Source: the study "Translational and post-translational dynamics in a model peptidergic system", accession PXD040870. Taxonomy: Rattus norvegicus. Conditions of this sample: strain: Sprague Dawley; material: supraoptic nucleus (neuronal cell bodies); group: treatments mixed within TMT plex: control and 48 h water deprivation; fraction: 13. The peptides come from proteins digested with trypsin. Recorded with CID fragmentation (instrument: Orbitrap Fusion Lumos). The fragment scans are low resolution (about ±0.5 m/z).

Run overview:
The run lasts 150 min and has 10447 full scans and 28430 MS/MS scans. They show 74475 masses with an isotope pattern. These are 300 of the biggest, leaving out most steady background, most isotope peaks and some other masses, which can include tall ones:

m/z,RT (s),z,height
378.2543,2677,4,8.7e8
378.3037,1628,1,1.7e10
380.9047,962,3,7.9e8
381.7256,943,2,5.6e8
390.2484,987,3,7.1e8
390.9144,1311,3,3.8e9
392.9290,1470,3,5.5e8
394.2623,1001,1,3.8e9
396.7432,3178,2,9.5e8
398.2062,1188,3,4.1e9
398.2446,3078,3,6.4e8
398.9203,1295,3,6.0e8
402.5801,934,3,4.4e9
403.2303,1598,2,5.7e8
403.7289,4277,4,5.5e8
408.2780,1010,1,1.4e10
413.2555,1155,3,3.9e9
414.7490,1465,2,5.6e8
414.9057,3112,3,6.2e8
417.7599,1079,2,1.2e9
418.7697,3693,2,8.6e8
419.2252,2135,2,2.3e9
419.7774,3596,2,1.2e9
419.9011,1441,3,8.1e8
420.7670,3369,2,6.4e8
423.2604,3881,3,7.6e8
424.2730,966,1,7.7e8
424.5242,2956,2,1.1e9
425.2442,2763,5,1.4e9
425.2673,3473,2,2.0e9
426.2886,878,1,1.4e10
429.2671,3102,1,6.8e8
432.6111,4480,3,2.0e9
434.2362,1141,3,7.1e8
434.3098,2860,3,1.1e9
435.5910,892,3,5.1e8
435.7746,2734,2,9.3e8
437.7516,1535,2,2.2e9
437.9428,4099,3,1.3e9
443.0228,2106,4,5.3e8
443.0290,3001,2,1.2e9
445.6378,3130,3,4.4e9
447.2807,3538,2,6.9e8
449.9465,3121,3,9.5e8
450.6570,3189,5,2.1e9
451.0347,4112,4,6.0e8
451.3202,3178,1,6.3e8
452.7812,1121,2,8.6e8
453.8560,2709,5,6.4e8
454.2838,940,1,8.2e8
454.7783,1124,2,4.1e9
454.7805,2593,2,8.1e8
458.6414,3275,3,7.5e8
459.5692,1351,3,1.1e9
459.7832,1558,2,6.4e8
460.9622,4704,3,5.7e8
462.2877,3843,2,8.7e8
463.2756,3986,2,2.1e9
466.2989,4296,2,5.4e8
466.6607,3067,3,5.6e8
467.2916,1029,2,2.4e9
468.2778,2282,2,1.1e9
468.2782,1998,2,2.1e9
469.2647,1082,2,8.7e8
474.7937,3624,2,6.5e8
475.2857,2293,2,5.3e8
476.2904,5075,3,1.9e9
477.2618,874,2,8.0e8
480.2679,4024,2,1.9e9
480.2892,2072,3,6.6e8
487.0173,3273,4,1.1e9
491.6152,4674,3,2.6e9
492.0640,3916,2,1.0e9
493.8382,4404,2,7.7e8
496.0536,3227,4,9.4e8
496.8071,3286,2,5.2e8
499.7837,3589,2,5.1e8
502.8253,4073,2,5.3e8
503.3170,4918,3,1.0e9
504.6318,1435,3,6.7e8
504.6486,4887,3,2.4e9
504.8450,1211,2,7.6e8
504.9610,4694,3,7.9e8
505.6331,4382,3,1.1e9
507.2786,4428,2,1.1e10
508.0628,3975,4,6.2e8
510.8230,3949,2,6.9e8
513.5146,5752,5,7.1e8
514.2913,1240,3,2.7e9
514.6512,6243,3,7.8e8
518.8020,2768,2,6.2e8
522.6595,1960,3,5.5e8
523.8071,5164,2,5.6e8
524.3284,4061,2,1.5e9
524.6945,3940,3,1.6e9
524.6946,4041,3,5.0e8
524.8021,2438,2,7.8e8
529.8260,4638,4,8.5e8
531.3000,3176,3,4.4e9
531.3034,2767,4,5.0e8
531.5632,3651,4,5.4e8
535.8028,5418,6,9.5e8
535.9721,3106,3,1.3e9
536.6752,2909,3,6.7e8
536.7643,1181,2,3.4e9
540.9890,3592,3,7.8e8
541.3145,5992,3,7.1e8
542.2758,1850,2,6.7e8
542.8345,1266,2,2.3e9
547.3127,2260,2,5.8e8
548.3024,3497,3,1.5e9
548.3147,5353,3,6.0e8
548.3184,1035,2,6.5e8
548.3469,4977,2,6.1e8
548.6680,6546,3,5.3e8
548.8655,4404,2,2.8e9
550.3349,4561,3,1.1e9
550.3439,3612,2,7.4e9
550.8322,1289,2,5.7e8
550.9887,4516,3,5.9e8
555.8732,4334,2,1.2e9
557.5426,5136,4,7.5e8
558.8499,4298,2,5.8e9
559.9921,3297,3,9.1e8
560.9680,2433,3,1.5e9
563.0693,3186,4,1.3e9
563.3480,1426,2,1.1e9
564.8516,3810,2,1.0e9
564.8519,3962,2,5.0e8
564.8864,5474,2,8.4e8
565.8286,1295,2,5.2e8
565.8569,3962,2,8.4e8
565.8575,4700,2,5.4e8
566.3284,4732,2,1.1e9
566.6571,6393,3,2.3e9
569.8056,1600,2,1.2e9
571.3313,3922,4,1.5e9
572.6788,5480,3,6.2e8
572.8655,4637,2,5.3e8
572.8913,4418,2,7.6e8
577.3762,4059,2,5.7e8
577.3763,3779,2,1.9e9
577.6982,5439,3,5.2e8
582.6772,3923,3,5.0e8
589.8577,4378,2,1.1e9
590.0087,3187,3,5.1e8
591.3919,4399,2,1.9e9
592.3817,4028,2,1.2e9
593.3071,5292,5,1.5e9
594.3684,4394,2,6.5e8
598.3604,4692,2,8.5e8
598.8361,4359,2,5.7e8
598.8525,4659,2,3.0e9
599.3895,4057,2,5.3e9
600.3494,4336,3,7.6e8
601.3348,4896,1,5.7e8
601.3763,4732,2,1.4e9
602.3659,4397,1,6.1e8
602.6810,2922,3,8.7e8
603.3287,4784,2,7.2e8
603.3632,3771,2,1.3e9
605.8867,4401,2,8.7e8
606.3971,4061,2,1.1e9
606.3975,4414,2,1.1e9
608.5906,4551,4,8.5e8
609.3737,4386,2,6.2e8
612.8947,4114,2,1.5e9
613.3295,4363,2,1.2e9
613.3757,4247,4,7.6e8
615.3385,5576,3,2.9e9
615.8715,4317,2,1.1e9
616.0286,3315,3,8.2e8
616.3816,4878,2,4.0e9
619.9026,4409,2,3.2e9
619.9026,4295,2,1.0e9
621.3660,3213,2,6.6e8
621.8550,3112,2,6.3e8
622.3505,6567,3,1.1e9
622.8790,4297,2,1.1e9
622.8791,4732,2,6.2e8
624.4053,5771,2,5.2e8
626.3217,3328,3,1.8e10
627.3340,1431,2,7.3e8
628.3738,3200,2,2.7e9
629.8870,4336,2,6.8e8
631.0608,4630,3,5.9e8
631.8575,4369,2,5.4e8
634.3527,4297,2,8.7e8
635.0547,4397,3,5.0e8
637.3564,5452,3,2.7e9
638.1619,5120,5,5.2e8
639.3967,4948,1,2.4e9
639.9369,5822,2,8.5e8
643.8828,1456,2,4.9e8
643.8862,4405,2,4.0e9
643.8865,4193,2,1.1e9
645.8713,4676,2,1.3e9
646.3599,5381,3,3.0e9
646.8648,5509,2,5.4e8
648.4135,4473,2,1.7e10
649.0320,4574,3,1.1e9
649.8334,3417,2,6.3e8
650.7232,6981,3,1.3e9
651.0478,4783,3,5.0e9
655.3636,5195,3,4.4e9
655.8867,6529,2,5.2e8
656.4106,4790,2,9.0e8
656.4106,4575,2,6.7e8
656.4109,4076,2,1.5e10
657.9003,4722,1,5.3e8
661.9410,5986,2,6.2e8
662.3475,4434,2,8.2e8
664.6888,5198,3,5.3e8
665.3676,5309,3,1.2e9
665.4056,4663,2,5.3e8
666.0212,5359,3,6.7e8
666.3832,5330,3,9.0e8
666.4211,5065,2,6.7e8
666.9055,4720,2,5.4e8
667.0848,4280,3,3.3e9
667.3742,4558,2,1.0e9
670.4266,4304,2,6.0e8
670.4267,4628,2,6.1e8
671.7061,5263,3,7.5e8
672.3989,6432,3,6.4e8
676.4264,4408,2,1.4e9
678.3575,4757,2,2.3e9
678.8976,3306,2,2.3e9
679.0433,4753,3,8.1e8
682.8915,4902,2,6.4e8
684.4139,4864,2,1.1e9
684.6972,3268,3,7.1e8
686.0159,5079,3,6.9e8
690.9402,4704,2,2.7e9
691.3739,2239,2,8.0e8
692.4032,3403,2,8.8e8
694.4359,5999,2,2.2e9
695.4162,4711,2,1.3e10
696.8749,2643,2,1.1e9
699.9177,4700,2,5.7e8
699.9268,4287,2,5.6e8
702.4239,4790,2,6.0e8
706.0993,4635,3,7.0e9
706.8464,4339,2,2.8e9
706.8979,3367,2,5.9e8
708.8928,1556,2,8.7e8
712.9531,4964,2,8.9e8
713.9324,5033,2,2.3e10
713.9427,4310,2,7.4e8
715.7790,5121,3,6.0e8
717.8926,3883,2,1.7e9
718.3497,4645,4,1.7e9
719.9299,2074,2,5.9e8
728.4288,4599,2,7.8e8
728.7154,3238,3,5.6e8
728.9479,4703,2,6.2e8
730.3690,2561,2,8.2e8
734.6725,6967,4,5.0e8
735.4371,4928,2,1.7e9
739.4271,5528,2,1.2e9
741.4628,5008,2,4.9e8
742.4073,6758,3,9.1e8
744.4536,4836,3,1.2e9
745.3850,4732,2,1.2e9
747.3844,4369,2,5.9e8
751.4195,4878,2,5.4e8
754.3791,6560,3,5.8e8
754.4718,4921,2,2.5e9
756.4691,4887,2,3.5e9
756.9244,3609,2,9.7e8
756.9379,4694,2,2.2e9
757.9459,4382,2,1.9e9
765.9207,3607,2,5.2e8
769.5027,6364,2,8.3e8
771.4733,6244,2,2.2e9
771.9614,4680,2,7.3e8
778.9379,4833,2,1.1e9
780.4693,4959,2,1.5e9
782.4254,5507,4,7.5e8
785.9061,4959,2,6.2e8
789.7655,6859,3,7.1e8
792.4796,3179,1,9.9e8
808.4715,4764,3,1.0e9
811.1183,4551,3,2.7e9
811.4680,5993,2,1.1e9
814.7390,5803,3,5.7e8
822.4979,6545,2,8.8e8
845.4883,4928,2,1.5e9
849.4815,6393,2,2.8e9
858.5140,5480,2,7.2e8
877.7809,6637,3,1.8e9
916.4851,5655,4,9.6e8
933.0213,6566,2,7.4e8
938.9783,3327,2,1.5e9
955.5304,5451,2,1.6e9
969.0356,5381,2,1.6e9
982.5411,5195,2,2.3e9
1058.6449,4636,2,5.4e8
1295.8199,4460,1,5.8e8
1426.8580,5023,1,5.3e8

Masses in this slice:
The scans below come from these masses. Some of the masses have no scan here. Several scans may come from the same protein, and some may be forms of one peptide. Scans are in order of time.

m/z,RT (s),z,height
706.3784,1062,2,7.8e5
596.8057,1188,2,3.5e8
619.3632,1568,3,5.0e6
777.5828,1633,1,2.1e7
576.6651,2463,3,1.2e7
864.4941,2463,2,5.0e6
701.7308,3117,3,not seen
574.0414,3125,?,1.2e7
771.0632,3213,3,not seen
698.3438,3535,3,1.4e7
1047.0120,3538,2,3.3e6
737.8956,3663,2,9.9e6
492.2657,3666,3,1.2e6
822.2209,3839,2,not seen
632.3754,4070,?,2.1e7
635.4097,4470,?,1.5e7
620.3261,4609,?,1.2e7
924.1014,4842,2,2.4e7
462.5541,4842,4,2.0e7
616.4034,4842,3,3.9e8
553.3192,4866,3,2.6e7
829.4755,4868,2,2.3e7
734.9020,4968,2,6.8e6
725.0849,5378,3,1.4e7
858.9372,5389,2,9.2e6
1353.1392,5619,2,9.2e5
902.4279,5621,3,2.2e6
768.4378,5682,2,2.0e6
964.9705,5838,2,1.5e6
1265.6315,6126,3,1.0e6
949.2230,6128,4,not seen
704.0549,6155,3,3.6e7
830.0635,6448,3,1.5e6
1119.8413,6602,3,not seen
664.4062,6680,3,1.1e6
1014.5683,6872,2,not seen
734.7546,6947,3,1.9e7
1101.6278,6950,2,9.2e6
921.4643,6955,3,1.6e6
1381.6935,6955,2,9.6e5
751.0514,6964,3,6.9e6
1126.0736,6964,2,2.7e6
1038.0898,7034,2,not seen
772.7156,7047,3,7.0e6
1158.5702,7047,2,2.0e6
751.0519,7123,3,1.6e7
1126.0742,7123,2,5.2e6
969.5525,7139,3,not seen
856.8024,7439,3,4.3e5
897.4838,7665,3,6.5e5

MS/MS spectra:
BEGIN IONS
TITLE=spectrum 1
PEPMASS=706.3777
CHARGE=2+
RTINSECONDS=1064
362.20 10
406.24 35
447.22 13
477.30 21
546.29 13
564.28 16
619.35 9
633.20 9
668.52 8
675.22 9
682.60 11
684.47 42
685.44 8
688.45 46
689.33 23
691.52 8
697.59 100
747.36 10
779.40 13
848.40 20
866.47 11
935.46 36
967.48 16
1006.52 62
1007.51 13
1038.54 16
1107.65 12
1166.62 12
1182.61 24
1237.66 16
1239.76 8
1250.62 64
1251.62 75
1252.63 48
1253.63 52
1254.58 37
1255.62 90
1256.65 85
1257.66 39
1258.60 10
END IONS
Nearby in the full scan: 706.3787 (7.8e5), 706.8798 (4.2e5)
Fragment annotation:
406.24,b1
477.30,b2
546.29,y5 or b3-H2O
564.28,b3
633.20,y6
697.59,prec-H2O++
747.36,y7
779.40,b5
848.40,y8
866.47,b6
935.46,y9
967.48,b7
1006.52,y10
1007.51,y10 M+1
1038.54,b8
1166.62,b9
1237.66,b10
Top hit: [+304.2071]-TASTNSTAQAR, 99%

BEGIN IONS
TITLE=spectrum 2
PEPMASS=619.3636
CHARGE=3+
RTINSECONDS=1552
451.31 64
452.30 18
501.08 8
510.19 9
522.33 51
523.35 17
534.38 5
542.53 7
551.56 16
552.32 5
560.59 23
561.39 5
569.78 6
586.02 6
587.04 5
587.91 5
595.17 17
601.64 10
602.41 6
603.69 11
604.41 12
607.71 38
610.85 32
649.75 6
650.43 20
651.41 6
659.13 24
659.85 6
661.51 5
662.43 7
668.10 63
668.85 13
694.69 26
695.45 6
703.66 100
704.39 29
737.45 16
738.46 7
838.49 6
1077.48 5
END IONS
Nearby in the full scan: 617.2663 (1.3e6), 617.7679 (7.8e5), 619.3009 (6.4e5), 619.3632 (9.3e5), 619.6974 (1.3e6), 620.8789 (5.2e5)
Fragment annotation:
451.31,y1
452.30,y1 M+1
510.19,b7++
522.33,y2
523.35,y2 M+1
534.38,b2
551.56,b8-H2O++
560.59,b8++
569.78,y8++
603.69,b9++
650.43,y3
651.41,y3 M+1
659.13,b10-H2O++
668.10,b10++
703.66,b11++
737.45,y4
738.46,y4 M+1
838.49,y5
Top hit: K[+304.2071]TPSQATTSQAK[+304.2071], 85%; else [+304.2071]-KTPSQATTSQAK[+304.2071], 10%
These differ only in where the modification sits.

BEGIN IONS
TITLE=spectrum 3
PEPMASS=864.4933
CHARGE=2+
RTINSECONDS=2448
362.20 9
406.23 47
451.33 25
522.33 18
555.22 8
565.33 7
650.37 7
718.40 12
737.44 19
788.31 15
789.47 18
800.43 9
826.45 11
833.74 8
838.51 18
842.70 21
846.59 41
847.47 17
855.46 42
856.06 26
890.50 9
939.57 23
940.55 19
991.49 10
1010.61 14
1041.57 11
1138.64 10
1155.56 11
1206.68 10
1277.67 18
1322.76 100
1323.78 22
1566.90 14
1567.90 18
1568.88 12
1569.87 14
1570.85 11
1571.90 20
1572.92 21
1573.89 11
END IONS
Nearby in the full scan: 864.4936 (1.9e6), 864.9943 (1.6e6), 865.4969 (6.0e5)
Against scan 2, the neutral mass is about 128.10 Da lighter. Recurring here: that scan's y1, y2, y3, y4 and y5. Shifted by that mass: scan 2's b2 to 406.23 (b1 here).
Fragment annotation:
406.23,b1
451.33,y1
522.33,y2
650.37,y3
718.40,b4
737.44,y4
789.47,b5
838.51,y5
855.46,prec-H2O++
890.50,b6
939.57,y6
991.49,b7
1010.61,y7
1138.64,y8
1206.68,b9
1277.67,b10
1322.76,y10
1323.78,y10 M+1
Top hit: [+304.2071]-TPSQATTSQAK[+304.2071], 99%

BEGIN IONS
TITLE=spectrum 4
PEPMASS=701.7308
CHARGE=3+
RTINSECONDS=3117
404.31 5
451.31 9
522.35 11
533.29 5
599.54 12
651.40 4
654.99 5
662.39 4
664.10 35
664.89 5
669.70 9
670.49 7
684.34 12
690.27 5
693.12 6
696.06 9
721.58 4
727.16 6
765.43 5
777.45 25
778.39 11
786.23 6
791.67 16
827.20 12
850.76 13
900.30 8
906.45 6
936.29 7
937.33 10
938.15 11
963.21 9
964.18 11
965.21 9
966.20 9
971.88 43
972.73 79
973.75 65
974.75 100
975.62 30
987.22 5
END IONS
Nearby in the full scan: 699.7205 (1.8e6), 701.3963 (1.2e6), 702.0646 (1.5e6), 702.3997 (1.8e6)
Fragment annotation:
404.31,b1
451.31,y1
522.35,y2
533.29,b2
599.54,y5++
651.40,y3
654.99,y6-H2O++
662.39,b3
664.10,y6++
669.70,b6++
696.06,prec-H2O+++
721.58,y7++
727.16,b7++
765.43,y4
777.45,b4
778.39,b4 M+1
786.23,y8++
791.67,b8++
827.20,b9++
850.76,y9++
906.45,b5
Top hit: [+304.2071]-VEEDEK[+304.2071]NEAK[+304.2071], 99%

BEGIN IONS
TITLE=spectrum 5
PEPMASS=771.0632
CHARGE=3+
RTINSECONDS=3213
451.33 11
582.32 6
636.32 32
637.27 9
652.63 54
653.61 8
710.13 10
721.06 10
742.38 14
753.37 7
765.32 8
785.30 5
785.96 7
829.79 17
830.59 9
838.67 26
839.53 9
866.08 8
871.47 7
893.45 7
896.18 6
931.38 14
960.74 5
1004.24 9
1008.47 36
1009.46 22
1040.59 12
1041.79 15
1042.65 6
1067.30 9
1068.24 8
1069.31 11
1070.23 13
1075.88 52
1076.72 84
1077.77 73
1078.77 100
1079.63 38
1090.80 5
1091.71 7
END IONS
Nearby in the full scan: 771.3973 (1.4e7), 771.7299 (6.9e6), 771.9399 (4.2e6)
Fragment annotation:
451.33,y1
582.32,y2
636.32,b3
637.27,b3 M+1
652.63,y5++
710.13,y6++
721.06,b7++
742.38,y3
785.30,b8++
838.67,y8++
871.47,y4
893.45,b5
896.18,y9++
931.38,b10++
960.74,y10++
1008.47,b6
1009.46,b6 M+1
Top hit: [+304.2071]-SEDQEDK[+304.2071]EC[+57.0215]MK[+304.2071], 99%

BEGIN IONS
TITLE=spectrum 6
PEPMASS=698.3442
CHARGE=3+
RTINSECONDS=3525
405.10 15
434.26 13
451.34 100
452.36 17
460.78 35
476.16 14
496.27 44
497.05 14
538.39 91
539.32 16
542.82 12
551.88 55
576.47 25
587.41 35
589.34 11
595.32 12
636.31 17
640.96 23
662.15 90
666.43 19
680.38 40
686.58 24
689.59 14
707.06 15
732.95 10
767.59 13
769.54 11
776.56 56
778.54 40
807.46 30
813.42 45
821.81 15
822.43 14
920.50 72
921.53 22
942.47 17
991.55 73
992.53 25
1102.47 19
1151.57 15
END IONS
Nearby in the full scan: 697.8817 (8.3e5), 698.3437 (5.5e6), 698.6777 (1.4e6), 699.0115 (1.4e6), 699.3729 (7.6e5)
Fragment annotation:
434.26,b1
451.34,y1
452.36,y1 M+1
460.78,b6++
496.27,b7++
538.39,y2
539.32,y2 M+1
542.82,y6-H2O++
551.88,y6++
576.47,b8++
587.41,y7++
636.31,b3
640.96,b9++
680.38,y3-H2O
769.54,b11-H2O++
778.54,b11++
807.46,b5
813.42,y4
920.50,b6
921.53,b6 M+1
942.47,y5
991.55,b7
992.53,b7 M+1
1102.47,y6
1151.57,b8
Top hit: [+304.2071]-ETTGNIAC[+57.0215]EDC[+57.0215]SK[+304.2071], 99%

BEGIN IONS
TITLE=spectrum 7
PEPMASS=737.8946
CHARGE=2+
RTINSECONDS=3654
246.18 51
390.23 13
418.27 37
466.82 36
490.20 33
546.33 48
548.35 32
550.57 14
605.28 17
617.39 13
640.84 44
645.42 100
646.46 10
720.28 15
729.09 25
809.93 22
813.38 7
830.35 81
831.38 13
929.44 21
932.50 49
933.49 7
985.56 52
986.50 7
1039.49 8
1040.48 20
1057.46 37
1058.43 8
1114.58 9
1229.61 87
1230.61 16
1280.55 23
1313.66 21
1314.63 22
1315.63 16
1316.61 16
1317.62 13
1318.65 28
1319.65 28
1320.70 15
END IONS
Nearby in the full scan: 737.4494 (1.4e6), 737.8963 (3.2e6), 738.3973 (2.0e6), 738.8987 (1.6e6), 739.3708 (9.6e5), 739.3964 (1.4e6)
Fragment annotation:
246.18,y2
390.23,a1
418.27,b1
490.20,y4
546.33,b2
605.28,y5
617.39,a3
645.42,b3
646.46,b3 M+1
729.09,prec-H2O++
813.38,y7-NH3
830.35,y7
831.38,y7 M+1
929.44,y8
985.56,b6
986.50,b6 M+1
1039.49,y9-H2O
1040.48,y9-NH3
1057.46,y9
1058.43,y9 M+1
1114.58,b7
1229.61,b8
1230.61,b8 M+1
Top hit: [+304.2071]-IQVPQDEDAR, 99%

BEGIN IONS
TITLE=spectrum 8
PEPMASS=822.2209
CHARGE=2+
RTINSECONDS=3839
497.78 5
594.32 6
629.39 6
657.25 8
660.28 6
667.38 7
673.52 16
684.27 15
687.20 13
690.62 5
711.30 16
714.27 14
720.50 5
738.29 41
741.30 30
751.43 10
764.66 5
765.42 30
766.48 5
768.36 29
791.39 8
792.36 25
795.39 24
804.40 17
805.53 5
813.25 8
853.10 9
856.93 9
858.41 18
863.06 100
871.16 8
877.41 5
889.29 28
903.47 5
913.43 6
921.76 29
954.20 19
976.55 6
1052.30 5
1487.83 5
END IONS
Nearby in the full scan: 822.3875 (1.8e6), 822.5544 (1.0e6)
Fragment annotation: none
Top hit: no confident match

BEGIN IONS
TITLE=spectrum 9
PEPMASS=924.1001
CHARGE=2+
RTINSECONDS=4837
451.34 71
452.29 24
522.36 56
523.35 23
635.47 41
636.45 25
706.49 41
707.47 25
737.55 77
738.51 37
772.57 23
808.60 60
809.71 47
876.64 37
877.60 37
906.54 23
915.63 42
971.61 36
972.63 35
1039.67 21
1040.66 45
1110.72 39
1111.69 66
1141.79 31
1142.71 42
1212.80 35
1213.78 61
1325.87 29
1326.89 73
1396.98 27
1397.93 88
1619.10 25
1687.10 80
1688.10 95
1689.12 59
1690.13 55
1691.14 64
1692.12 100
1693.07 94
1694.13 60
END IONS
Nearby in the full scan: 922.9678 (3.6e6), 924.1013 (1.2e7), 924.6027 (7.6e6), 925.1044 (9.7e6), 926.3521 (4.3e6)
Fragment annotation:
451.34,y1
452.29,y1 M+1
522.36,y2
523.35,y2 M+1
635.47,y3
706.49,y4
737.55,b1
738.51,b1 M+1
808.60,b2
876.64,y6
971.61,b3
1039.67,y7
1110.72,y8
1141.79,b5
1212.80,b6
1325.87,b7
1396.98,b8
Top hit: [+304.2071]-K[+304.2071]AYGLALAK[+304.2071], 99%

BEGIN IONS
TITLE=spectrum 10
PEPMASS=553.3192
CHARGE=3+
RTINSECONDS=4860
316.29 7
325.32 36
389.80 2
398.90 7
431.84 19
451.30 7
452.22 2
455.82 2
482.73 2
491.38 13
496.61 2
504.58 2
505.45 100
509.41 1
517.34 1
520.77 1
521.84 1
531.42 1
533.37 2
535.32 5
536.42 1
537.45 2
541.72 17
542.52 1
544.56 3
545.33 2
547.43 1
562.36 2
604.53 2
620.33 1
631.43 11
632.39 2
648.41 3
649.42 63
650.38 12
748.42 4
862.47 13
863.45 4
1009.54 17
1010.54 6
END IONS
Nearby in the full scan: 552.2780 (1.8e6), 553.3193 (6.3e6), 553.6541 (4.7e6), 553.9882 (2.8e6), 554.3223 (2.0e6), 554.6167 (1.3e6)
Fragment annotation:
325.32,y3++
398.90,y4++
431.84,b5++
451.30,y1
452.22,y1 M+1
505.45,b6++
533.37,b2
535.32,y2-NH3
536.42,y2-NH3 M+1
631.43,y3-H2O
649.42,y3
650.38,y3 M+1
748.42,b4
862.47,b5
863.45,b5 M+1
1009.54,b6
1010.54,b6 M+1
Top hit: [+304.2071]-DISQNFPTK[+304.2071], 99%

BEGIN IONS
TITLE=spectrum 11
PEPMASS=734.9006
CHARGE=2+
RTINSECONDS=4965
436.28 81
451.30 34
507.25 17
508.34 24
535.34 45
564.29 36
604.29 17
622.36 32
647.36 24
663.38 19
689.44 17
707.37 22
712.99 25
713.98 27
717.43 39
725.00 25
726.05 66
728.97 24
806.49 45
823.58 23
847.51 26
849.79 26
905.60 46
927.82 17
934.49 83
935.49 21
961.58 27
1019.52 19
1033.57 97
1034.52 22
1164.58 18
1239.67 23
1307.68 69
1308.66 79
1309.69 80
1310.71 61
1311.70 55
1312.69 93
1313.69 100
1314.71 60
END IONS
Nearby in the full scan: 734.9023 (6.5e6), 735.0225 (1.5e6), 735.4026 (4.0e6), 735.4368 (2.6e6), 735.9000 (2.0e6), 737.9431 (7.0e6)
Fragment annotation:
436.28,b1
507.25,y4
508.34,y10-H2O++
535.34,b2
564.29,y5
604.29,b3-H2O
622.36,b3
663.38,y6
707.37,a4
717.43,b4-H2O
726.05,prec-H2O++
806.49,b5
847.51,y8
905.60,b6
934.49,y9
935.49,y9 M+1
1033.57,y10
1034.52,y10 M+1
Top hit: [+304.2071]-MVSIAVGC[+57.0215]ATR, 99%

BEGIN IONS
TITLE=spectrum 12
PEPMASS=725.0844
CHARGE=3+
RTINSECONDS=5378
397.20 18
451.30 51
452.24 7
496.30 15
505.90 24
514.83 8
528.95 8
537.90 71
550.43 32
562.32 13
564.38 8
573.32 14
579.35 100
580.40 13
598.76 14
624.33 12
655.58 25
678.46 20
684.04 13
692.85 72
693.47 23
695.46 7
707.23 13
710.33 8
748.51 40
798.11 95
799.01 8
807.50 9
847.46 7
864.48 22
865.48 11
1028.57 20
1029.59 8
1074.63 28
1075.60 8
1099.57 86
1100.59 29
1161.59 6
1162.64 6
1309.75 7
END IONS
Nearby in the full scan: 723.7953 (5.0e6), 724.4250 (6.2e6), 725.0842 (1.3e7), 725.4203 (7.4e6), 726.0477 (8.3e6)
Fragment annotation:
451.30,y1
452.24,y1 M+1
505.90,b7-H2O++
514.83,b7++
528.95,y7-H2O++
537.90,y7++
550.43,b8++
562.32,y2-NH3
564.38,y8-H2O++
573.32,y8++
579.35,y2
580.40,y2 M+1
598.76,b9++
655.58,b10++
678.46,y3
684.04,b11++
748.51,b12++
798.11,b13++
807.50,y4
864.48,y5
1028.57,b7
1029.59,b7 M+1
1074.63,y7
1075.60,y7 M+1
1099.57,b8
1100.59,b8 M+1
1309.75,b10
Top hit: [+304.2071]-TITGSTYAPIGEVQK[+304.2071], 99%

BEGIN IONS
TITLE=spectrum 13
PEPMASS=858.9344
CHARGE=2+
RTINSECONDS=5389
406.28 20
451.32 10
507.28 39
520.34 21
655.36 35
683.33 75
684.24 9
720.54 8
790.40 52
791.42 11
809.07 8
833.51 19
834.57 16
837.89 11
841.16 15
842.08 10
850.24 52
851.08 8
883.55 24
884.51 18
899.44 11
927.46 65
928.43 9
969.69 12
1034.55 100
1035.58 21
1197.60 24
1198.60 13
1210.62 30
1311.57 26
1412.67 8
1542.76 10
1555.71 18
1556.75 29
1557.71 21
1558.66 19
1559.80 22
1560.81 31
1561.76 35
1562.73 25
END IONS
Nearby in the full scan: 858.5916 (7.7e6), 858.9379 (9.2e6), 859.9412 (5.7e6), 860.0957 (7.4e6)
Fragment annotation:
406.28,b1
507.28,y4
520.34,b2
655.36,a3
683.33,b3
684.24,b3 M+1
790.40,y7
791.42,y7 M+1
850.24,prec-H2O++
899.44,a5
927.46,b5
928.43,b5 M+1
1034.55,y9
1035.58,y9 M+1
1197.60,y10
1198.60,y10 M+1
1210.62,b8
1311.57,y11
1542.76,b11
Top hit: [+304.2071]-TNYPFPGEAFNR, 99%

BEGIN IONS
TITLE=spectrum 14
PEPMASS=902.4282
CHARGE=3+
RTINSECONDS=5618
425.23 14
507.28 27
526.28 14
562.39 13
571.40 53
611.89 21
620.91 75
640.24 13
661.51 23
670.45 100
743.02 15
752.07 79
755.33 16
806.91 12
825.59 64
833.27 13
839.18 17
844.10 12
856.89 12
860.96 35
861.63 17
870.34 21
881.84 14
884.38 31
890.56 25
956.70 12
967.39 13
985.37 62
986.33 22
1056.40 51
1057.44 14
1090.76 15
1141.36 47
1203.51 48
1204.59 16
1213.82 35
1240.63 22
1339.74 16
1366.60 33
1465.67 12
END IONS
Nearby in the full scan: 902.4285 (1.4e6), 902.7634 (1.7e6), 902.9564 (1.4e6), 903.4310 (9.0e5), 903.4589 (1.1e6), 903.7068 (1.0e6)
Fragment annotation:
425.23,y3
507.28,b2
526.28,y4
571.40,b9++
620.91,b10++
640.24,y5
661.51,b11-H2O++
670.45,b11++
743.02,b12-H2O++
752.07,b12++
755.33,y6
825.59,b13++
860.96,b14++
870.34,y7
967.39,y8-H2O
985.37,y8
986.33,y8 M+1
1056.40,y9
1057.44,y9 M+1
1090.76,b18++
1141.36,b19++
1203.51,y10
1204.59,y10 M+1
1213.82,b20-H2O++
1240.63,b10
1339.74,b11
1366.60,y11
1465.67,y12
Top hit: [+304.2071]-DSPPPGTQGVVYFADDDNTYSR, 99%

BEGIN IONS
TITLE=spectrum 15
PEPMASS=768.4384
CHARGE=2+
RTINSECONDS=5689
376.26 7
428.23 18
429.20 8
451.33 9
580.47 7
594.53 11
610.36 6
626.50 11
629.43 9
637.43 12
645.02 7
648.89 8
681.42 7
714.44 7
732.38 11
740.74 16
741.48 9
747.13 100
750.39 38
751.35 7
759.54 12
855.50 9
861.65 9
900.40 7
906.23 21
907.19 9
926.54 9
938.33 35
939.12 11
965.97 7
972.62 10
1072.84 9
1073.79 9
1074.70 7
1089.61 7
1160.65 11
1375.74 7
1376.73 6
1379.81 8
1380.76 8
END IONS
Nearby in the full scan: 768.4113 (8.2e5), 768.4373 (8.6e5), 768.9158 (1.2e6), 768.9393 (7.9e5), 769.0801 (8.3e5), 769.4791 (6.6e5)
Fragment annotation:
376.26,b1
428.23,y8++
610.36,b3
681.42,b4
759.54,prec-H2O++
855.50,y8
926.54,y9
1089.61,y10
1160.65,y11
Top hit: [+304.2071]-AAYAGPLVWGAR, 90%

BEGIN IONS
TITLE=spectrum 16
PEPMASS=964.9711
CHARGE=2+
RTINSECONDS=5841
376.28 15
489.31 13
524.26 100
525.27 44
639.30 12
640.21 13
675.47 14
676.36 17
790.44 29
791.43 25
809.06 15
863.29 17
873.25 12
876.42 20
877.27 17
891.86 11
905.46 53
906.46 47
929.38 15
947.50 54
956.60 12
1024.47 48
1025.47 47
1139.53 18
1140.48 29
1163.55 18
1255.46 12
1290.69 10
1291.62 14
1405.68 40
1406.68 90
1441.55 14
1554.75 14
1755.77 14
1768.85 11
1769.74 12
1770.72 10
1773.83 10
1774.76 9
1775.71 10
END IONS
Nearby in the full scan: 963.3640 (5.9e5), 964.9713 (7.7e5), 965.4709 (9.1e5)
Fragment annotation:
376.28,b1
489.31,b2
524.26,y4
525.27,y4 M+1
639.30,y5
675.47,b3
790.44,b4
905.46,b5
1024.47,y9
1139.53,y10
1290.69,b9
1405.68,b10
Top hit: [+304.2071]-ALWDDSGIQN[+0.9840]AYDR, 98%

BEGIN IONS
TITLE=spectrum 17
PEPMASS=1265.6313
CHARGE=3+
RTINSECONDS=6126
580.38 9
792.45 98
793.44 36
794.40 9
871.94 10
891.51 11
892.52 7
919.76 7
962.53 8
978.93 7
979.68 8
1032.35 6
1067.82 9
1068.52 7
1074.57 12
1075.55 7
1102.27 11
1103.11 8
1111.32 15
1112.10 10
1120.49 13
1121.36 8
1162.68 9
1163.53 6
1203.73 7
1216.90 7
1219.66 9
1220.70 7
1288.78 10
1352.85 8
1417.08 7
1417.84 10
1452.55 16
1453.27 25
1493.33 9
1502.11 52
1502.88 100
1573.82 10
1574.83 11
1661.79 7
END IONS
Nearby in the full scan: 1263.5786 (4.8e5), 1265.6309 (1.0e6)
Fragment annotation:
580.38,y2
792.45,y4
793.44,y4 M+1
891.51,y5
892.52,y5 M+1
962.53,y6
1067.82,b17++
1074.57,b7 or y18++
1102.27,b18-H2O++
1111.32,b18++
1219.66,y8
1220.70,y8 M+1
1452.55,b25++
1502.11,b26++
1573.82,y12
1574.83,y12 M+1
Top hit: [+304.2071]-HYELAGVAEGWEEGTEASPSAVQEAVPDK[+304.2071]E isolated at M+1, 85%; else [+304.2071]-HYELAGVAEGWEEGTEASPSAVQ[+0.9840]EAVPDK[+304.2071]E, 5%
Either deamidation, or the instrument picked a heavier isotope.

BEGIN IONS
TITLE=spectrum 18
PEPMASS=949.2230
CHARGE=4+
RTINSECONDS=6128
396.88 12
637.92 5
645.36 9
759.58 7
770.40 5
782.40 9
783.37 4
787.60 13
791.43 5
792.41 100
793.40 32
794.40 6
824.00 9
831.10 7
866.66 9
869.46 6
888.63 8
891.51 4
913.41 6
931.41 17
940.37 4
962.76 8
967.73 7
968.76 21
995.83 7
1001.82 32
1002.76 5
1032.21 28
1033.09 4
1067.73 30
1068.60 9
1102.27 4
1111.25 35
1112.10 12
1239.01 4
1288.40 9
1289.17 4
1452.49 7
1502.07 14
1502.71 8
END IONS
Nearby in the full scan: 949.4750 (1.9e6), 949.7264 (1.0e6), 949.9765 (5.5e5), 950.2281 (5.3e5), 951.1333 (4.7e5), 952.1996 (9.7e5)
Fragment annotation:
396.88,y4++
637.92,b9++
759.58,b11++
787.60,y12++
792.41,y4
793.40,y4 M+1
824.00,b12++
831.10,y13++
866.66,y14++
888.63,b13++
891.51,y5
931.41,y15++
962.76,y6
967.73,b15++
1032.21,b16++
1067.73,b17++
1111.25,b18++
1288.40,b22++
1452.49,b25++
1502.07,b26++
Top hit: [+304.2071]-HYELAGVAEGWEEGTEASPSAVQEAVPDK[+304.2071]E, 90%

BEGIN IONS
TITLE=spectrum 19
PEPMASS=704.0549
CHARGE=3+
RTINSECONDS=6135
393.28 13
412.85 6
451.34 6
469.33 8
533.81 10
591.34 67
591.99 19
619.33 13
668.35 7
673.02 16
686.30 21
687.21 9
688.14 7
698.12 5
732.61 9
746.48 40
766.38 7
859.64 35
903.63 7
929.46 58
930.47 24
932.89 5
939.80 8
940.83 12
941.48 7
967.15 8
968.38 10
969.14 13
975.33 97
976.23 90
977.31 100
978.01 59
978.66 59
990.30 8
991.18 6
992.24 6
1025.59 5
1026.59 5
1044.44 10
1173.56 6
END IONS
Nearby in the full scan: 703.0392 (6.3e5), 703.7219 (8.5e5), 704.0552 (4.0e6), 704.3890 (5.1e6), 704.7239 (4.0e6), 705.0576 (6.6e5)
Fragment annotation:
393.28,y3
412.85,b2++
469.33,b3++
533.81,b4++
591.34,b5++
619.33,y5
673.02,b6++
698.12,prec-H2O+++
746.48,b7++
766.38,y6
859.64,b9++
929.46,y7
930.47,y7 M+1
932.89,b10++
968.38,b11++
1026.59,y8-H2O
1044.44,y8
1173.56,y9
Top hit: [+304.2071]-SK[+304.2071]IEDYFPEFAR, 99%

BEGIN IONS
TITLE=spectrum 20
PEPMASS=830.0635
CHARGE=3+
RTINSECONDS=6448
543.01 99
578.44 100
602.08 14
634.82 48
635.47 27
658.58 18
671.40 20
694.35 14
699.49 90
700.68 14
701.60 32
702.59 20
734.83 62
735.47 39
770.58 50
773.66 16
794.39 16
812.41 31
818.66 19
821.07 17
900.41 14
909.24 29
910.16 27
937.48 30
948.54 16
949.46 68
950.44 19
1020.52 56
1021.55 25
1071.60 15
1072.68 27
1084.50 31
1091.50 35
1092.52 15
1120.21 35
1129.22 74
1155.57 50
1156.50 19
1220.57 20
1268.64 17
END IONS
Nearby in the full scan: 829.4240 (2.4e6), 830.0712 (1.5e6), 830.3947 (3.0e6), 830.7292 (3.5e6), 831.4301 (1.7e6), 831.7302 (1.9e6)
Fragment annotation:
658.58,y12-H2O++
671.40,y6-H2O
694.35,b3
699.49,b9++
734.83,b10++
770.58,b11++
900.41,b13++
937.48,b5
949.46,y8
950.44,y8 M+1
1020.52,y9
1021.55,y9 M+1
1072.68,b16++
1084.50,b6
1091.50,y10
1092.52,y10 M+1
1120.21,b17-H2O++
1129.22,b17++
1155.57,b7
1156.50,b7 M+1
1220.57,y11
1268.64,b8
Top hit: [+304.2071]-EMEENFALEAAN[-17.0265]YQDTIGR, 40%

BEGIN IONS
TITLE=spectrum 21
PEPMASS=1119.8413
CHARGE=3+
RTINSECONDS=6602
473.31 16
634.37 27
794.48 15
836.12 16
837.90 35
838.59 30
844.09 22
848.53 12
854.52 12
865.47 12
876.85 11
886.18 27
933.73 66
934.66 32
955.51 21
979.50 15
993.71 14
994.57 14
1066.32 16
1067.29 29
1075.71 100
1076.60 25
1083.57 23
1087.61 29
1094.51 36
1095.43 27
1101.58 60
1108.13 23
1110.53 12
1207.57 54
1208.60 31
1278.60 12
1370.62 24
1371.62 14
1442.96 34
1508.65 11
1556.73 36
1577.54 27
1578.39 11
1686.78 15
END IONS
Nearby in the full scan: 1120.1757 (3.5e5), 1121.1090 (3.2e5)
Fragment annotation:
473.31,y4
634.37,b3
794.48,b11++
836.12,y14++
844.09,b12++
865.47,y7
876.85,y15-NH3++ or y15-H2O++
979.50,y8
1075.71,y18++ or b16++
1094.51,y9
1095.43,y9 M+1
1207.57,y10 or b8
1278.60,y11
1370.62,b9
1371.62,b9 M+1
1442.96,b22++
1686.78,b12
Top hit: [+304.2071]-TLDPDDM[+15.9949]VYC[+57.0215]GVYDNALDNDNYNLAR isolated at M+1, 65%; else [+304.2071]-TLDPDDM[+15.9949]VYC[+57.0215]GVYDN[+0.9840]ALDNDNYNLAR, 10%; else [+304.2071]-TLDP[+15.9949]DDMVYC[+57.0215]GVYDNALDNDNYNLAR isolated at M+1, 10%

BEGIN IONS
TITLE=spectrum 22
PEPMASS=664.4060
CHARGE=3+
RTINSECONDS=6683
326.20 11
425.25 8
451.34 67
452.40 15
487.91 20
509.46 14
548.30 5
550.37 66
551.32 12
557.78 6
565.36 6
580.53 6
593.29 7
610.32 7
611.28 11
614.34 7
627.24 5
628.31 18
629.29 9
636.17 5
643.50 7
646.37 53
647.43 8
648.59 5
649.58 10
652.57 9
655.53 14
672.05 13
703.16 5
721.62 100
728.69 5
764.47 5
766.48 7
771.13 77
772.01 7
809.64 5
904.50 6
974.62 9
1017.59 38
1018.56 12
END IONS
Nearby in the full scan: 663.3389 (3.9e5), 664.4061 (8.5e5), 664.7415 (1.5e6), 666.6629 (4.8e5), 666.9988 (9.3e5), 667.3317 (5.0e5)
Fragment annotation:
451.34,y1
452.40,y1 M+1
487.91,y6++
509.46,b7++
550.37,y2
551.32,y2 M+1
557.78,b8++
614.34,b9++
649.58,y3
672.05,b10++
721.62,b11++
764.47,y4
771.13,b12++
904.50,b6
974.62,y6
1017.59,b7
1018.56,b7 M+1
Top hit: [+304.2071]-IADSVNLPLDVVK[+304.2071], 99%

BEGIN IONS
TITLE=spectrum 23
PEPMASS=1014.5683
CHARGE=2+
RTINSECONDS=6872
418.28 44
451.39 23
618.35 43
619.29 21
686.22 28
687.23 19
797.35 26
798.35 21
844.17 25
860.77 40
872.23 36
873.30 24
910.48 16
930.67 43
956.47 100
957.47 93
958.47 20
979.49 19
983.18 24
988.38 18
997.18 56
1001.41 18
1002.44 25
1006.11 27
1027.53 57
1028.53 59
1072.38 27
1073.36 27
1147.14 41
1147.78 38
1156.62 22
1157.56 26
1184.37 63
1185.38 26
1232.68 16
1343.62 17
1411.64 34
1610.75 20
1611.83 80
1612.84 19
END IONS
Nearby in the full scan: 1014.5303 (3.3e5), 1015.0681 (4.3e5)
Fragment annotation:
418.28,b1
451.39,y1
797.35,y3
910.48,y4
1610.75,y11
Top hit: [+304.2071]-LPLSSNAMLC[+57.0215]WK[+304.2071], 90%

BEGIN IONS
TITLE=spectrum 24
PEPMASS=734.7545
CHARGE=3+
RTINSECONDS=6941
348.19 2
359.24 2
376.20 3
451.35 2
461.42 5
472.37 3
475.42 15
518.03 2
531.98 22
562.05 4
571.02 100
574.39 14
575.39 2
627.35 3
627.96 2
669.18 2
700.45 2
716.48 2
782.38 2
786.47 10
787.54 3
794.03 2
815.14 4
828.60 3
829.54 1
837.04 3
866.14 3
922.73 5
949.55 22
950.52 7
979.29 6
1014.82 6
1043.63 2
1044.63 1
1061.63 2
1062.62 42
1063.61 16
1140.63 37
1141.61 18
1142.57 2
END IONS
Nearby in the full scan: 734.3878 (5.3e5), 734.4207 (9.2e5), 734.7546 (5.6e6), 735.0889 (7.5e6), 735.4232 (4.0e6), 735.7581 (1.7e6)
Fragment annotation:
359.24,y3
472.37,y4
475.42,b2
531.98,b7++
571.02,y10++
574.39,b3
575.39,b3 M+1
627.35,y11++
700.45,y6
786.47,b5
787.54,b5 M+1
815.14,y14++
828.60,y7
829.54,y7 M+1
866.14,b13++
922.73,b14++
949.55,b6
950.52,b6 M+1
979.29,b15++
1014.82,b16++
1043.63,y9
1062.62,b7
1063.61,b7 M+1
1140.63,y10
1141.61,y10 M+1
Top hit: [+304.2071]-LGVPDYIPSQQDILLAR, 99%

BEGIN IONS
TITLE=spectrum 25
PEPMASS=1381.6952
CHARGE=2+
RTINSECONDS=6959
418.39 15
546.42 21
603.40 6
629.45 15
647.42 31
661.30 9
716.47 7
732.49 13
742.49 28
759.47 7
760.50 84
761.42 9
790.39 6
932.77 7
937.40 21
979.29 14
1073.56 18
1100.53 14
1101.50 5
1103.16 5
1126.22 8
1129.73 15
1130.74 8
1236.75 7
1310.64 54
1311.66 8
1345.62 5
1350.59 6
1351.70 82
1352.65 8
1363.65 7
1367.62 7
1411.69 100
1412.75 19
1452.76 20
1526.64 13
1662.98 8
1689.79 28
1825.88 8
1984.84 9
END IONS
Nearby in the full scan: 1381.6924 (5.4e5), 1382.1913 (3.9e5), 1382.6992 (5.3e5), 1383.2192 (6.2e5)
Fragment annotation:
418.39,b1
546.42,b2
629.45,b3-H2O
647.42,b3
661.30,y5
732.49,a4
742.49,b4-H2O
760.50,b4
761.42,b4 M+1
790.39,y6
937.40,y7
1073.56,b7
1100.53,y8
1101.50,y8 M+1
1236.75,b8
1310.64,y10
1311.66,y10 M+1
1351.70,b9
1352.65,b9 M+1
1411.69,y11
1412.75,y11 M+1
1452.76,b10
1526.64,y12
1662.98,b12
1689.79,y13
1825.88,b13
1984.84,y16-H2O
Top hit: [+304.2071]-IQTLPSEYDTPLYFEEEEVR, 99%

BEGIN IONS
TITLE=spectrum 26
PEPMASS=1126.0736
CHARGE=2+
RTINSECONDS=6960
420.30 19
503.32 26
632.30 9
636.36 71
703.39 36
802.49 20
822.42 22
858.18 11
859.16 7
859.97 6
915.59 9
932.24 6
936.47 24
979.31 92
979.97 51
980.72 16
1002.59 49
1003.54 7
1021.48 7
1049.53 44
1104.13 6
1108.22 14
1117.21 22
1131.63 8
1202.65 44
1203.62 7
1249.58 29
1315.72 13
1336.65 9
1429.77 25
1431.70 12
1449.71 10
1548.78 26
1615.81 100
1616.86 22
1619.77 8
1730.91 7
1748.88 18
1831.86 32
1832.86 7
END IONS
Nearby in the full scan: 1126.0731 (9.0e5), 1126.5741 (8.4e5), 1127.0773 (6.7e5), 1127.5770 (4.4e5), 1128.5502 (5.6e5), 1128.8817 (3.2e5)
Fragment annotation:
420.30,b1
503.32,y5 or b2-H2O
632.30,y6
636.36,b3
703.39,y7
802.49,y8
822.42,b5
915.59,y9
936.47,b6
1002.59,y10
1003.54,y10 M+1
1021.48,a7
1049.53,b7
1117.21,prec-H2O++
1131.63,y11
1202.65,y12
1203.62,y12 M+1
1249.58,b9
1315.72,y13
1336.65,b10
1429.77,y14
1431.70,b11-H2O
1449.71,b11
1548.78,b12
1615.81,y16
1616.86,y16 M+1
1619.77,b13
1748.88,b14
1831.86,y18
1832.86,y18 M+1
Top hit: [+304.2071]-DTN[+0.9840]GENIAESLVAEGLASR, 99%

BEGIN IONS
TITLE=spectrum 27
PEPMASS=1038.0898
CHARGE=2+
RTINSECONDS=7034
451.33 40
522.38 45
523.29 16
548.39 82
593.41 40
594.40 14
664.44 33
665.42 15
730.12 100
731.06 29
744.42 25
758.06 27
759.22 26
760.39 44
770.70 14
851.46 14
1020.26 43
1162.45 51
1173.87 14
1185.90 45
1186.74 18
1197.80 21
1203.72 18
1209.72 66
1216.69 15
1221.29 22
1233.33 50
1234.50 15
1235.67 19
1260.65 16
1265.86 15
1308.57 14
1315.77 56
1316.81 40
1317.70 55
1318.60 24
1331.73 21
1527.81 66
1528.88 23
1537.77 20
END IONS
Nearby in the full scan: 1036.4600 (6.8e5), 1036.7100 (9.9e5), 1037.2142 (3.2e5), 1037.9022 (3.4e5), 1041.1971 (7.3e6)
Fragment annotation:
451.33,y1
548.39,y2
744.42,b3
760.39,y4
1216.69,b7
1315.77,b8
1316.81,b8 M+1
1331.73,y9
1527.81,b10
1528.88,b10 M+1
Top hit: [+304.2071]-IYYPDFIVPDPK[+304.2071], 99%

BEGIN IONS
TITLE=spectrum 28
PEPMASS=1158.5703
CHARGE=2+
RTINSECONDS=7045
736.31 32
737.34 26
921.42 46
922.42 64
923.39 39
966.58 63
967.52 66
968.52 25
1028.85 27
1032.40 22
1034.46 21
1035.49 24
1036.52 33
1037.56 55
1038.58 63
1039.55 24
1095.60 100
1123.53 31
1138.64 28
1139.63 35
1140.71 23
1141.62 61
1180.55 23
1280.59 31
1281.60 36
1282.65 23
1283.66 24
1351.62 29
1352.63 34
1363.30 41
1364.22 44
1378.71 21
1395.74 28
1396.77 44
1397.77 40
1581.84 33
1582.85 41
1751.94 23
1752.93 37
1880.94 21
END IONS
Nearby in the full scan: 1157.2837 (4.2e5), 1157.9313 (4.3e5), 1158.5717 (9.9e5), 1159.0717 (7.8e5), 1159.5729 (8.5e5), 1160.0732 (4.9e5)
Fragment annotation:
736.31,y8
921.42,y10
966.58,b6
1034.46,y11
1037.56,b7
1138.64,b8
1378.71,b11-NH3
1395.74,b11
Top hit: [+304.2071]-QAFTDVATGSLGQGLGAAC[+57.0215]GM, 85%

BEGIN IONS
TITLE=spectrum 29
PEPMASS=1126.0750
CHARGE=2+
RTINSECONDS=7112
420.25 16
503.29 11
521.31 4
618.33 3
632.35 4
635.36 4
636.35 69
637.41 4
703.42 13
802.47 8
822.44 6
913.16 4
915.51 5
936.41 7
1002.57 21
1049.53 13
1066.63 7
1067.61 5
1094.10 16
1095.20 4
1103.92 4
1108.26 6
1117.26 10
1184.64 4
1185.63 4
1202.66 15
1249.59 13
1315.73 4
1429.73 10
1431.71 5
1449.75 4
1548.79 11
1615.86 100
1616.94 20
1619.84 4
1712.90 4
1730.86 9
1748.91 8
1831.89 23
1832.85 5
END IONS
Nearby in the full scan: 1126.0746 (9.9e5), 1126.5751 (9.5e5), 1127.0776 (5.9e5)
The same precursor as scan 26, but 3 min later. Recurring here: scan 26's y8, y9, y10, y12, y13, y14, y16 and y18.
Fragment annotation:
420.25,b1
503.29,y5 or b2-H2O
521.31,b2
618.33,b3-H2O
632.35,y6
636.35,b3
637.41,b3 M+1
703.42,y7
802.47,y8
822.44,b5
915.51,y9
936.41,b6
1002.57,y10
1049.53,b7
1117.26,prec-H2O++
1184.64,y12-H2O
1202.66,y12
1249.59,b9
1315.73,y13
1429.73,y14
1431.71,b11-H2O
1449.75,b11
1548.79,b12
1615.86,y16
1616.94,y16 M+1
1619.84,b13
1712.90,y17-H2O
1730.86,y17
1748.91,b14
1831.89,y18
1832.85,y18 M+1
Top hit: [+304.2071]-DTN[+0.9840]GENIAESLVAEGLASR, 95%

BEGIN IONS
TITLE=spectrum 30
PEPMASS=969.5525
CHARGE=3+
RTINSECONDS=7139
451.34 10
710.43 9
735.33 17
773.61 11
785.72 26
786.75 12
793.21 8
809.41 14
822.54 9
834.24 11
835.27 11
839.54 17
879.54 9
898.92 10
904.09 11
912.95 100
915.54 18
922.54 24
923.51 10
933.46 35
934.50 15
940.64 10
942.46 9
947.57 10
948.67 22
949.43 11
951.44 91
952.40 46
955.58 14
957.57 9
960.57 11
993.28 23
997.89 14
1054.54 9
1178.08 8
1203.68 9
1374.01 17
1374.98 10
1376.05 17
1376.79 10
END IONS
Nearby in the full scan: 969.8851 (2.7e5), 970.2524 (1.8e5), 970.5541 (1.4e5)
Fragment annotation:
451.34,y1
710.43,b3
809.41,b4
922.54,b5
923.51,b5 M+1
940.64,b11++
993.28,y12++
997.89,b12++
Top hit: [+304.2071]-YLEVIPLSDIK[+304.2071]DEMSNK[+304.2071], 90%

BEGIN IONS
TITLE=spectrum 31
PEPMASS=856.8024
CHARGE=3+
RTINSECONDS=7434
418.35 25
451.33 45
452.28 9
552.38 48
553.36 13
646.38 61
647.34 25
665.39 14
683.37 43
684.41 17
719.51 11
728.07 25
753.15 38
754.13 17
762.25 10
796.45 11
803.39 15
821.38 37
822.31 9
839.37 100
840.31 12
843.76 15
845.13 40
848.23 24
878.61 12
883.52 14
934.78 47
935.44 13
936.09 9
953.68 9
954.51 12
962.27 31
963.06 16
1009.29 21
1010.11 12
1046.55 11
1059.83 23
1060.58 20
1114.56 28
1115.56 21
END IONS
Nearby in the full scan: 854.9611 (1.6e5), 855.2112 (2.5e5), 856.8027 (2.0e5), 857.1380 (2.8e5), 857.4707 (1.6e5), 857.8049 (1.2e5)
Fragment annotation:
418.35,b1
451.33,y1
452.28,y1 M+1
552.38,y2
553.36,y2 M+1
646.38,b3
647.34,b3 M+1
665.39,y3-H2O
683.37,y3
684.41,y3 M+1
728.07,y10++
753.15,b11-H2O++
762.25,b11++
796.45,y4
843.76,b12++
883.52,y5
934.78,b14-H2O++
954.51,b6
962.27,y14++
1009.29,b15++
1046.55,y6
1059.83,b16++
1114.56,b7
1115.56,b7 M+1
Top hit: [+304.2071]-LPMPPNC[+57.0215]PPTLYSLMTK[+304.2071], 99%

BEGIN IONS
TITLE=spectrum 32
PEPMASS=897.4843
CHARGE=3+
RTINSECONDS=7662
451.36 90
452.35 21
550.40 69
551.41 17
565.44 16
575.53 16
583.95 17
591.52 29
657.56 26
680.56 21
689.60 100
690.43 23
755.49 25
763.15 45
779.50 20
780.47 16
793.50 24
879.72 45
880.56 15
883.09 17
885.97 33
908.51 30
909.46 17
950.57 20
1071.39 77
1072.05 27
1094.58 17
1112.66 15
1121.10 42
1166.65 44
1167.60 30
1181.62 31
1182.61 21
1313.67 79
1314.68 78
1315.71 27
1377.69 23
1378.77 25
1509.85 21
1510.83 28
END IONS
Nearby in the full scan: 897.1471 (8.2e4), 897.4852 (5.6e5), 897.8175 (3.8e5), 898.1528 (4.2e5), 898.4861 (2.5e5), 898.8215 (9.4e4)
Fragment annotation:
451.36,y1
452.35,y1 M+1
550.40,y2
551.41,y2 M+1
565.44,b2
583.95,b8++
591.52,y7++
657.56,b9++
680.56,y9-H2O++
689.60,y9++
755.49,b11++
763.15,y10++
779.50,b4
793.50,y4
883.09,b13-H2O++
908.51,y5
909.46,y5 M+1
950.57,b6
1071.39,b16++
1094.58,y6
1166.65,b8
1167.60,b8 M+1
1181.62,y7
1182.61,y7 M+1
1313.67,b9
1314.68,b9 M+1
1377.69,y9
1378.77,y9 M+1
1509.85,b11
Top hit: [+304.2071]-IFTLGNSEFPVSWDNEVK[+304.2071], 99%

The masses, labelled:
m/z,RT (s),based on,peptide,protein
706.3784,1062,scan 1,[+304.2071]-TASTNSTAQAR,Gng12
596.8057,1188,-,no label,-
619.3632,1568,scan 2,K[+304.2071]TPSQATTSQAK[+304.2071] (site uncertain),Mboat7
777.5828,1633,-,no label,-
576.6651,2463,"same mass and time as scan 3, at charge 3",[+304.2071]-TPSQATTSQAK[+304.2071],Mboat7
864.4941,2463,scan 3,[+304.2071]-TPSQATTSQAK[+304.2071],Mboat7
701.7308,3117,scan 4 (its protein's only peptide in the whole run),[+304.2071]-VEEDEK[+304.2071]NEAK[+304.2071],Tmie (rests on one peptide)
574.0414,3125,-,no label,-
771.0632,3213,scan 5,[+304.2071]-SEDQEDK[+304.2071]EC[+57.0215]MK[+304.2071],Sos1
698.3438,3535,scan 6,[+304.2071]-ETTGNIAC[+57.0215]EDC[+57.0215]SK[+304.2071],Cacna2d3
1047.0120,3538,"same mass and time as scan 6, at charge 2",[+304.2071]-ETTGNIAC[+57.0215]EDC[+57.0215]SK[+304.2071],Cacna2d3
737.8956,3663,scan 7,[+304.2071]-IQVPQDEDAR,Snd1
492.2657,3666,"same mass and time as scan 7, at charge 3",[+304.2071]-IQVPQDEDAR,Snd1
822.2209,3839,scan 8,no label,-
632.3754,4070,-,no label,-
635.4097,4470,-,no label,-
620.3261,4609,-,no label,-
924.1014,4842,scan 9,[+304.2071]-K[+304.2071]AYGLALAK[+304.2071],Tkt
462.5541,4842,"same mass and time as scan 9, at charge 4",[+304.2071]-K[+304.2071]AYGLALAK[+304.2071],Tkt
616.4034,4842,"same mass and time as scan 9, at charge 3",[+304.2071]-K[+304.2071]AYGLALAK[+304.2071],Tkt
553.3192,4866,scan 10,[+304.2071]-DISQNFPTK[+304.2071],Uggt1
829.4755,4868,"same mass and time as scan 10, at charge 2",[+304.2071]-DISQNFPTK[+304.2071],Uggt1
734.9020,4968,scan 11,[+304.2071]-MVSIAVGC[+57.0215]ATR,Tkt
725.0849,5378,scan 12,[+304.2071]-TITGSTYAPIGEVQK[+304.2071],Atp2a2
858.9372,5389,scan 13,[+304.2071]-TNYPFPGEAFNR,Agl
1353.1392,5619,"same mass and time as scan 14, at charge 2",[+304.2071]-DSPPPGTQGVVYFADDDNTYSR,B3gat3
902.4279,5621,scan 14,[+304.2071]-DSPPPGTQGVVYFADDDNTYSR,B3gat3
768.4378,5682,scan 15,[+304.2071]-AAYAGPLVWGAR,Gnas
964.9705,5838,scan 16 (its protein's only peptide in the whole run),[+304.2071]-ALWDDSGIQN[+0.9840]AYDR,Gna13 (rests on one peptide)
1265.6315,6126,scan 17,[+304.2071]-HYELAGVAEGWEEGTEASPSAVQEAVPDK[+304.2071]E isolated at M+1,Hip1
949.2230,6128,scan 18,[+304.2071]-HYELAGVAEGWEEGTEASPSAVQEAVPDK[+304.2071]E,Hip1
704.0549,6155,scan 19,[+304.2071]-SK[+304.2071]IEDYFPEFAR,Gnas
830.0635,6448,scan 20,[+304.2071]-EMEENFALEAAN[-17.0265]YQDTIGR (only a guess),"Vim, if the peptide is right"
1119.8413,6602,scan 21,[+304.2071]-TLDPDDM[+15.9949]VYC[+57.0215]GVYDNALDNDNYNLAR isolated at M+1 (modification uncertain),Agl
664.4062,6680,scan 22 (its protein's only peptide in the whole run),[+304.2071]-IADSVNLPLDVVK[+304.2071],Zeb1 (rests on one peptide)
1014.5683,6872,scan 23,[+304.2071]-LPLSSNAMLC[+57.0215]WK[+304.2071],Hip1
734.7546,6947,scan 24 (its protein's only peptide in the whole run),[+304.2071]-LGVPDYIPSQQDILLAR,Gna13 (rests on one peptide)
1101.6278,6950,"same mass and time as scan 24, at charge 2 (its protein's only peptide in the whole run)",[+304.2071]-LGVPDYIPSQQDILLAR,Gna13 (rests on one peptide)
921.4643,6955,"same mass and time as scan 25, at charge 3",[+304.2071]-IQTLPSEYDTPLYFEEEEVR,Setd3
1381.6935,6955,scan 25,[+304.2071]-IQTLPSEYDTPLYFEEEEVR,Setd3
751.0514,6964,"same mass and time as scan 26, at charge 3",[+304.2071]-DTN[+0.9840]GENIAESLVAEGLASR,Snd1
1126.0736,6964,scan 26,[+304.2071]-DTN[+0.9840]GENIAESLVAEGLASR,Snd1
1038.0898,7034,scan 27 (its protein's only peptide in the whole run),[+304.2071]-IYYPDFIVPDPK[+304.2071],Lig3 (rests on one peptide)
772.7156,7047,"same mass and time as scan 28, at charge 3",[+304.2071]-QAFTDVATGSLGQGLGAAC[+57.0215]GM,Tkt
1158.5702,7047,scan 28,[+304.2071]-QAFTDVATGSLGQGLGAAC[+57.0215]GM,Tkt
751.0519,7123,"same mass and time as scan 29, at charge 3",[+304.2071]-DTN[+0.9840]GENIAESLVAEGLASR,Snd1
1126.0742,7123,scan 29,[+304.2071]-DTN[+0.9840]GENIAESLVAEGLASR,Snd1
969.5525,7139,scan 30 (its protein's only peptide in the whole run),[+304.2071]-YLEVIPLSDIK[+304.2071]DEMSNK[+304.2071],Macf1 (rests on one peptide)
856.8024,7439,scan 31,[+304.2071]-LPMPPNC[+57.0215]PPTLYSLMTK[+304.2071],Ptk2
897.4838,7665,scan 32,[+304.2071]-IFTLGNSEFPVSWDNEVK[+304.2071],Setd3

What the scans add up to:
- Scans 2 and 3: 2 peptides of Leukocyte receptor cluster member 4 (Mboat7, B5DFK0). These scans cover residues 456-467 of its 473 residues.
- Scans 7, 26 and 29: 2 peptides of Staphylococcal nuclease domain-containing protein 1 (Snd1, Q66X93). These scans cover residues 116-134 and 800-809 of its 909 residues.
- Scans 9, 11 and 28: 3 peptides of Transketolase (Tkt, P50137). These scans cover residues 115-135, 319-327 and 369-379 of its 623 residues.
- Scans 13 and 21: 2 peptides of Glycogen debranching enzyme (Agl, A6HVA9). These scans cover residues 48-59 and 1416-1441 of its 1532 residues.
- Scans 15 and 19: 2 peptides of Guanine nucleotide-binding protein G(s) subunit alpha isoforms XLas (Gnas, Q63803). These scans cover residues 577-588 and 1056-1067 of its 1144 residues.
- Scans 16 and 24: 2 peptides of Guanine nucleotide-binding protein subunit alpha-13 (Gna13, Q6Q7Y5). These scans cover residues 151-164 and 184-200 of its 377 residues.
- Scans 17, 18 and 23: 2 peptides of Huntingtin interacting protein 1 (Hip1, A0ABK0LGQ7). These scans cover residues 94-105 and 1020-1049 of its 1049 residues.
- Scans 25 and 32: 2 peptides of Actin-histidine N-methyltransferase (Setd3, G3V6U9). These scans cover residues 176-195 and 408-425 of its 596 residues.